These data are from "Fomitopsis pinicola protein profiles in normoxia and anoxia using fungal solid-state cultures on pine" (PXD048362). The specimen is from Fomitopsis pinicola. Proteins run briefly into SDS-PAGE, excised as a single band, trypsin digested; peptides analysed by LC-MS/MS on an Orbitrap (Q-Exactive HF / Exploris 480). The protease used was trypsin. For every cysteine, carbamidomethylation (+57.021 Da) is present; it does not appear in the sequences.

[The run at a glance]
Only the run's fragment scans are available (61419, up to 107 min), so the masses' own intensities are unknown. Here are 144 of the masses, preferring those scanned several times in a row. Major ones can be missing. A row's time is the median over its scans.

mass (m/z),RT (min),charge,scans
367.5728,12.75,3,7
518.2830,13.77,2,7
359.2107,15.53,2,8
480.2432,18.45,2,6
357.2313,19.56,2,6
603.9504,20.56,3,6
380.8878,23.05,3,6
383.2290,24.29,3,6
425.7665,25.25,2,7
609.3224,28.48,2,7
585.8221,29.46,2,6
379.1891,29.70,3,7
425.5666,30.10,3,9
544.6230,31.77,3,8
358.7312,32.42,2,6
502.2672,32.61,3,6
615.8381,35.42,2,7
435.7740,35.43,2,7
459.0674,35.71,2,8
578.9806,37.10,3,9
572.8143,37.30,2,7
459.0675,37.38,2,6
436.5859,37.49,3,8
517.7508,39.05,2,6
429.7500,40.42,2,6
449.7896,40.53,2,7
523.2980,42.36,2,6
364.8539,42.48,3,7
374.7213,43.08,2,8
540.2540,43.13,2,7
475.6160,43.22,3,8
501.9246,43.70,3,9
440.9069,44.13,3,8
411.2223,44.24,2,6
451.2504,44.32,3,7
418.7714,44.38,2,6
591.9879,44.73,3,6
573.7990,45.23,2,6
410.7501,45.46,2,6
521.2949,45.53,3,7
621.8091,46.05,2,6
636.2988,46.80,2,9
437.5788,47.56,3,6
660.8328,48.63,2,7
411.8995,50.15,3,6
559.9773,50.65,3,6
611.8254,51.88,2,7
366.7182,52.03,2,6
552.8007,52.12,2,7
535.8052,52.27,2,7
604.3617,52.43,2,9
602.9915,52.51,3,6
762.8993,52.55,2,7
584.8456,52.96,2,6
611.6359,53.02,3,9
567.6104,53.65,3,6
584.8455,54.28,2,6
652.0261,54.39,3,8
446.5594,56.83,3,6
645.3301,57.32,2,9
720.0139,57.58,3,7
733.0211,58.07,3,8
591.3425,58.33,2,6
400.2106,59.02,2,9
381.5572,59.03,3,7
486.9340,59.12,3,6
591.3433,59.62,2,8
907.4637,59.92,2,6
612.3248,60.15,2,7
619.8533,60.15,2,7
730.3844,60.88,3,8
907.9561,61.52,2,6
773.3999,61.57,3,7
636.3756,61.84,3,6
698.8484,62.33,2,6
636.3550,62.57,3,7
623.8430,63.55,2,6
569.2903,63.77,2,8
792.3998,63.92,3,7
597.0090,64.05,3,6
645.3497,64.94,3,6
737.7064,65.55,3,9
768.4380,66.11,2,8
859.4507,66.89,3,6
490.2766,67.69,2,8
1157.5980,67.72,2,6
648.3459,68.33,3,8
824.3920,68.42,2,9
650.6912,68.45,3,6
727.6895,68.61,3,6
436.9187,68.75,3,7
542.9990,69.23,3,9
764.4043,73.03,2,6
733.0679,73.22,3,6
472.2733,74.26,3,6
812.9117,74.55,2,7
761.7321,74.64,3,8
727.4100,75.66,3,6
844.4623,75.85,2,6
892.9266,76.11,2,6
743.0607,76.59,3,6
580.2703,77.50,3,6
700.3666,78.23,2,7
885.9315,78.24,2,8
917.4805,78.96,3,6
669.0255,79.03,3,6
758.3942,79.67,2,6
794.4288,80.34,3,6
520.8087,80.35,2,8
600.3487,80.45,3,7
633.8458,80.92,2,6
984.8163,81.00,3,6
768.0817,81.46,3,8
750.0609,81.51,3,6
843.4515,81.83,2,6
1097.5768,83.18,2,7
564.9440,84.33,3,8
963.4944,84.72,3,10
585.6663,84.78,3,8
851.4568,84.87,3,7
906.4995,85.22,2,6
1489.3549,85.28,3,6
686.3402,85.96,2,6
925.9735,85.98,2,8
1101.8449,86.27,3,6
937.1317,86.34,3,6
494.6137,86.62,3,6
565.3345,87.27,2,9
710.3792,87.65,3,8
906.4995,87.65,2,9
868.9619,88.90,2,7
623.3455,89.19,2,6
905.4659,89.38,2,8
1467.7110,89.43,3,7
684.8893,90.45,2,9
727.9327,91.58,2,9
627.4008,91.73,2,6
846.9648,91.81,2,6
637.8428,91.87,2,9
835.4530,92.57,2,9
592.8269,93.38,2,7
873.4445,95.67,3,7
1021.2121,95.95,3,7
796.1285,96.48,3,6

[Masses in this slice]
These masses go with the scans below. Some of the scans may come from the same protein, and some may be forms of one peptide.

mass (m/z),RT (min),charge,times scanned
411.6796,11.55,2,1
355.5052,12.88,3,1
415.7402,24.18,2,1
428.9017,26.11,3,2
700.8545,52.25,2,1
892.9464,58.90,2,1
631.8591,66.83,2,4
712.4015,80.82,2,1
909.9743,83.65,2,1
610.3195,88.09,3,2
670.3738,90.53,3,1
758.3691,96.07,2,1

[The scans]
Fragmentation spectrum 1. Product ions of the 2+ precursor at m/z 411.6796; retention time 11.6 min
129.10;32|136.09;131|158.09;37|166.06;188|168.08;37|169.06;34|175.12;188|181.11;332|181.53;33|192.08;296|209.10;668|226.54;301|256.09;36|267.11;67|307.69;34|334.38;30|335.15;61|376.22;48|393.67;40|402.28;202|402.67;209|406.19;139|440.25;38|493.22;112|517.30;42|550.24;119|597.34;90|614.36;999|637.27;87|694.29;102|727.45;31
Ion assignments: y1 +R (175.12) | y2 +C (335.15) | y3 +A (406.19) | y4 +S (493.22) | y5 +G (550.24) | y7 +GS (694.29) | y5-NH3++ (267.11) | b2-H2O (168.08) | b2-NH3 (169.06) | b3-NH3 (256.09) | a2 (158.09) | precursor-H2O++ (402.67)
Peptide call: QGSGSACR
Posterior probability: 99%
Next best: none
Protein: Diphosphomevalonate decarboxylase (FOMPIDRAFT_1140388, S8EHV4, Fomitopsis schrenkii)

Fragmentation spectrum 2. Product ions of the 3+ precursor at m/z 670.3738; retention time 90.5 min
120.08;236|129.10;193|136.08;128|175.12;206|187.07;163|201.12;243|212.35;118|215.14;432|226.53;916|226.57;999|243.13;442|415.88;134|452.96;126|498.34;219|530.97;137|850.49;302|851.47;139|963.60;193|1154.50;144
Ion assignments: y1 +R (175.12) | y4 +PLI (498.34) | y7 +SQH (850.49) | b2 +IE (243.13) | a2 (215.14) | imm. Y (136.08)
Peptide call: IELGEIDLYLSQHPLIR
Posterior probability: 90%
Next best: none
Protein: Alpha-aminoadipate reductase (DAEQUDRAFT_725352, A0A165R8L2, Daedalea quercina)

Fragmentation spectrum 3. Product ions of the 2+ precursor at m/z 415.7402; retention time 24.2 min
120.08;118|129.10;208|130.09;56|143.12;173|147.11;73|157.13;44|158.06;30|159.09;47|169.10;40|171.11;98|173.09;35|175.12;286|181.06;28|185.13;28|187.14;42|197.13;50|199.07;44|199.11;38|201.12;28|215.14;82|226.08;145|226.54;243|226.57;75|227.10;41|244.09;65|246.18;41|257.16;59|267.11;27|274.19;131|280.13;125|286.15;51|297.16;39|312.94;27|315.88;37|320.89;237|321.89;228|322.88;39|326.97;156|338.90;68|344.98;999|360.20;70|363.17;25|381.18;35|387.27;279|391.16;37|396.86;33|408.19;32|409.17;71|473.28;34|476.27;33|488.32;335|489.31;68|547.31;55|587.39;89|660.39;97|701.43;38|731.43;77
Ion assignments: y1 +R (175.12) | y2 +V (274.19) | y3 +L (387.27) | y4 +T (488.32) | y5 +V (587.39) | y6 +N (701.43) | b2 +EN (244.09) | y2-NH3 (257.16) | b2-H2O (226.08)
Peptide call: ENVTLVR
Posterior probability: 99%
Next best: none
Protein: Alpha-aminoadipate reductase (DAEQUDRAFT_725352, A0A165R8L2, Daedalea quercina)

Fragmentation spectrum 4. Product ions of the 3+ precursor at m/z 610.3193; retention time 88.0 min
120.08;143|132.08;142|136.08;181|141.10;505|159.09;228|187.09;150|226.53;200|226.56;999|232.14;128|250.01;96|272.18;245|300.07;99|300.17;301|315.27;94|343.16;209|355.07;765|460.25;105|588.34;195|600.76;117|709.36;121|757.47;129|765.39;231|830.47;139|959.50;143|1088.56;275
Ion assignments: y2 +GR (232.14) | y4 +EV (460.25) | y5 +K (588.34) | y7 +EI (830.47) | y8 +E (959.50) | y9 +E (1088.56) | y13++ (765.39) | b2 +LW (300.17) | a2 (272.18) | LND internal (343.16) | imm. W (159.09)
Peptide call: LWLNDVEEEIKEVGR
Posterior probability: 99%
Next best: none
Protein: Diphosphomevalonate decarboxylase (FOMPIDRAFT_1140388, S8EHV4, Fomitopsis schrenkii)

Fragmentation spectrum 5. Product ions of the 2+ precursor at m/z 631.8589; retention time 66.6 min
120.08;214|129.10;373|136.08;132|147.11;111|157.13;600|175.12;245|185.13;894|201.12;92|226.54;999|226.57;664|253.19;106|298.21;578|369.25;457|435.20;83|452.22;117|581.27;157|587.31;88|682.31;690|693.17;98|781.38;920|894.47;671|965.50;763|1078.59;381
Ion assignments: y1 +R (175.12) | y3 +YN (452.22) | y4 +E (581.27) | y5 +T (682.31) | y6 +V (781.38) | y7 +L (894.47) | y8 +A (965.50) | y9 +I (1078.59) | b2 +AI (185.13) | b3 +I (298.21) | b4 +A (369.25) | y3-NH3 (435.20) | a2 (157.13) | VT internal (201.12) | imm. Y (136.08)
Peptide call: AIIALVTEYNR
Posterior probability: 99%
Next best: none
Protein: Diphosphomevalonate decarboxylase (FOMPIDRAFT_1140388, S8EHV4, Fomitopsis schrenkii)

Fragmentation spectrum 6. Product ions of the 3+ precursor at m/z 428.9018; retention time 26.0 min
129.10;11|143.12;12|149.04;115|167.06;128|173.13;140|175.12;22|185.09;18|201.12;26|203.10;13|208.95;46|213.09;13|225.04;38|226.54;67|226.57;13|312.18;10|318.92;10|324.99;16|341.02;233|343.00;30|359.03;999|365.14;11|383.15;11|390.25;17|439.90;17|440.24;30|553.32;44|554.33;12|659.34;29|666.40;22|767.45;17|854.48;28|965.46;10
Ion assignments: y1 +R (175.12) | y2 +H (312.18) | y3 +Q (440.24) | y4 +L (553.32) | y5 +L (666.40) | y6 +T (767.45) | y7 +S (854.48) | b2 +TV (201.12) | a2 (173.13)
Peptide call: TVETSTLLQHR
Posterior probability: 99%
Next best: none
Protein: Diphosphomevalonate decarboxylase (FOMPIDRAFT_1140388, S8EHV4, Fomitopsis schrenkii)

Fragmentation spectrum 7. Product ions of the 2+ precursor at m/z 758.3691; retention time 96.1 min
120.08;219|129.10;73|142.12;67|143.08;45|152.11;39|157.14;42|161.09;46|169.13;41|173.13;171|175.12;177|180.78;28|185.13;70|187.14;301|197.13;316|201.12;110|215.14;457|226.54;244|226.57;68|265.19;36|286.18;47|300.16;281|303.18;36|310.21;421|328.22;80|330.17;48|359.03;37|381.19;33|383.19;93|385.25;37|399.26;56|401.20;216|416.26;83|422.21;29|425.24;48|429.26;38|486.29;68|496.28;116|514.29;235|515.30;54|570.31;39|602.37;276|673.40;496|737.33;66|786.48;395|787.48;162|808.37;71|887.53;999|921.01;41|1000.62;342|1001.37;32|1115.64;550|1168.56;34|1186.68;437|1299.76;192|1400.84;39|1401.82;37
Ion assignments: y4 (422.21) | y6 +WE (737.33) | y7 +A (808.37) | y11 (1168.56) | b2 +SL (201.12) | y1-H2O (129.10) | a2 (173.13) | imm. F (120.08)
Peptide call: SLFGGFVAWEMGSK
Posterior probability: 90%
Next best: none
Protein: Diphosphomevalonate decarboxylase (FOMPIDRAFT_1140388, S8EHV4, Fomitopsis schrenkii)

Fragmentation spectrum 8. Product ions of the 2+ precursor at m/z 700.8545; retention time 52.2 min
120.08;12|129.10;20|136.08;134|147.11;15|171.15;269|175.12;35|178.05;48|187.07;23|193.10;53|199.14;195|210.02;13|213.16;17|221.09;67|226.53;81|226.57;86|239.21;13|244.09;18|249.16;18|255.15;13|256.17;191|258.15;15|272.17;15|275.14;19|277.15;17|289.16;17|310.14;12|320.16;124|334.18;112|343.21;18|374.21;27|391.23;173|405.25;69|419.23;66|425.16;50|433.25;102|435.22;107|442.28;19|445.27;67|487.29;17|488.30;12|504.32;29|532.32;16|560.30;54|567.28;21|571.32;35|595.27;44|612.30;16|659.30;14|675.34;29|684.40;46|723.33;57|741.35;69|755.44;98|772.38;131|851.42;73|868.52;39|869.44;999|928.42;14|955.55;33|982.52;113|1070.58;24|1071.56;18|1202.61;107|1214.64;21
Ion assignments: y1 +R (175.12) | y2 +P (272.17) | y3 +A (343.21) | y4 +V (442.28) | y5 +E (571.32) | y6 +I (684.40) | y7 +A (755.44) | y8 +L (868.52) | y9 +S (955.55) | y10 +D (1070.58) | y12 +GS (1214.64) | b2 +AD (187.07) | b3 +G (244.09) | y2-NH3 (255.15)
Peptide call: ADGSDSLAIEVAPR
Posterior probability: 90%
Next best: none
Protein: Diphosphomevalonate decarboxylase (FOMPIDRAFT_1140388, S8EHV4, Fomitopsis schrenkii)

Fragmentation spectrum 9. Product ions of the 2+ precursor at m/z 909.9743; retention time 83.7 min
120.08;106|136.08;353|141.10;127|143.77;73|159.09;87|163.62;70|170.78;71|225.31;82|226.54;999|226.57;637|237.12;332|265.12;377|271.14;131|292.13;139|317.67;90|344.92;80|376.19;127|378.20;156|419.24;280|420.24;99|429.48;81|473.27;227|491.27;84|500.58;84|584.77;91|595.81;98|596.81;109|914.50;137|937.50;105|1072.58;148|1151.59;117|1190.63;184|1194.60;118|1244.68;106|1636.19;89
Ion assignments: y3 +CIK (420.24) | y4 +A (491.27) | y8 (914.50) | y10 +SA (1072.58) | y12 +TA (1244.68) | b3 +(ac)-AVY (376.19) | imm. Y (136.08)
Peptide call: (ac)-AVYQATASAPVNIACIK
Posterior probability: 90%
Next best: none
Protein: Diphosphomevalonate decarboxylase (FOMPIDRAFT_1140388, S8EHV4, Fomitopsis schrenkii)

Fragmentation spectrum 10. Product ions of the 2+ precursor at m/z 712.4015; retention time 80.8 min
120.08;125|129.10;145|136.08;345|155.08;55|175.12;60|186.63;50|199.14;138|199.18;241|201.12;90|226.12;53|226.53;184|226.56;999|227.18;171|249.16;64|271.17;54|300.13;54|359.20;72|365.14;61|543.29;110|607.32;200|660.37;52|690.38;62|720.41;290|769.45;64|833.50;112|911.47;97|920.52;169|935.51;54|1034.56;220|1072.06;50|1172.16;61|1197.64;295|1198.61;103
Ion assignments: y1 +R (175.12) | y3 +PS (359.20) | y5 +FT (607.32) | y6 +L (720.41) | y7 +L (833.50) | y8 +S (920.52) | y9 +N (1034.56) | y10 +Y (1197.64) | b2 +LL (227.18) | a2 (199.18) | SL internal (201.12) | imm. F (120.08) | imm. Y (136.08)
Peptide call: LLYNSLLFTPSR
Posterior probability: 99%
Next best: none
Protein: Alpha-aminoadipate reductase (DAEQUDRAFT_725352, A0A165R8L2, Daedalea quercina)

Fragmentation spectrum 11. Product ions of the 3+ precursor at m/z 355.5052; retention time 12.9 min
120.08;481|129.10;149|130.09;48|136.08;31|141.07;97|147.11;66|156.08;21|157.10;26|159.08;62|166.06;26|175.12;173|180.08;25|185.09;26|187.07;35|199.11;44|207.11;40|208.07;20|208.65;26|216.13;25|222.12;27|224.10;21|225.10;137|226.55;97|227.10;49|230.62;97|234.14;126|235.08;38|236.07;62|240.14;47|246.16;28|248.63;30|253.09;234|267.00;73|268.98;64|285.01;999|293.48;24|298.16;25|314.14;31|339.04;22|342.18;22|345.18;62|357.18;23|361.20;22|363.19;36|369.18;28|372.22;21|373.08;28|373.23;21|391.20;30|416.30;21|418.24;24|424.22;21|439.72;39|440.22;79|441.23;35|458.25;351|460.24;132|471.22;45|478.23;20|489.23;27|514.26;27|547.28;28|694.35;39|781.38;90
Ion assignments: y1 +R (175.12) | y3 +KD (418.24) | y4 +E (547.28) | y5 +F (694.35) | y6 +S (781.38) | y6++ (391.20) | y7++ +P (439.72) | y7+++ (293.48) | b2 +AD (187.07) | a2 (159.08) | imm. F (120.08)
Peptide call: ADPSFEKDR
Posterior probability: 99%
Next best: none
Protein: Diphosphomevalonate decarboxylase (FOMPIDRAFT_1140388, S8EHV4, Fomitopsis schrenkii)

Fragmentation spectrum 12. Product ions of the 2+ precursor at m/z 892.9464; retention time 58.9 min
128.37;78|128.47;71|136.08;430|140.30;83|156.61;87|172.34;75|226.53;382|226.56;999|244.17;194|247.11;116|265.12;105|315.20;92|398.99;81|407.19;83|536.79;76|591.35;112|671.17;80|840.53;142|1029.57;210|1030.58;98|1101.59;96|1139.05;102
Ion assignments: y2 +PK (244.17) | y3 +A (315.20) | y5 +IY (591.35) | y10 (1029.57) | b4 (407.19) | imm. Y (136.08)
Peptide call: AAYTYDAGPNAVIYAPK
Posterior probability: 90%
Next best: none
Protein: Diphosphomevalonate decarboxylase (FOMPIDRAFT_1140388, S8EHV4, Fomitopsis schrenkii)

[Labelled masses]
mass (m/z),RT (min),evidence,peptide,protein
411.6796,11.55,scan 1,QGSGSACR,Diphosphomevalonate decarboxylase (S8EHV4)
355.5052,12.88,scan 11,ADPSFEKDR,Diphosphomevalonate decarboxylase (S8EHV4)
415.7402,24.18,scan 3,ENVTLVR,Alpha-aminoadipate reductase (A0A165R8L2)
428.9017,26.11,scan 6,TVETSTLLQHR,Diphosphomevalonate decarboxylase (S8EHV4)
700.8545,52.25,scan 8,ADGSDSLAIEVAPR,Diphosphomevalonate decarboxylase (S8EHV4)
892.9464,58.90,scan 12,AAYTYDAGPNAVIYAPK,Diphosphomevalonate decarboxylase (S8EHV4)
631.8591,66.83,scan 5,AIIALVTEYNR,Diphosphomevalonate decarboxylase (S8EHV4)
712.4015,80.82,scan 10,LLYNSLLFTPSR,Alpha-aminoadipate reductase (A0A165R8L2)
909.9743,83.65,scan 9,(ac)-AVYQATASAPVNIACIK,Diphosphomevalonate decarboxylase (S8EHV4)
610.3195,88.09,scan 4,LWLNDVEEEIKEVGR,Diphosphomevalonate decarboxylase (S8EHV4)
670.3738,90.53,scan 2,IELGEIDLYLSQHPLIR,Alpha-aminoadipate reductase (A0A165R8L2)
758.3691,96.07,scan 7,SLFGGFVAWEMGSK,Diphosphomevalonate decarboxylase (S8EHV4)

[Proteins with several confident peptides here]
- Scans 1, 4, 5, 6, 7, 8, 9, 11 and 12: 9 peptides of Diphosphomevalonate decarboxylase (FOMPIDRAFT_1140388, S8EHV4, Fomitopsis schrenkii). These scans cover residues 2-18, 52-75, 152-187, 216-226, 281-291 and 302-318 of its 401 residues.
- Scans 2, 3 and 10: 3 peptides of Alpha-aminoadipate reductase (DAEQUDRAFT_725352, A0A165R8L2, Daedalea quercina). These scans cover residues 212-223 and 754-777 of its 1433 residues.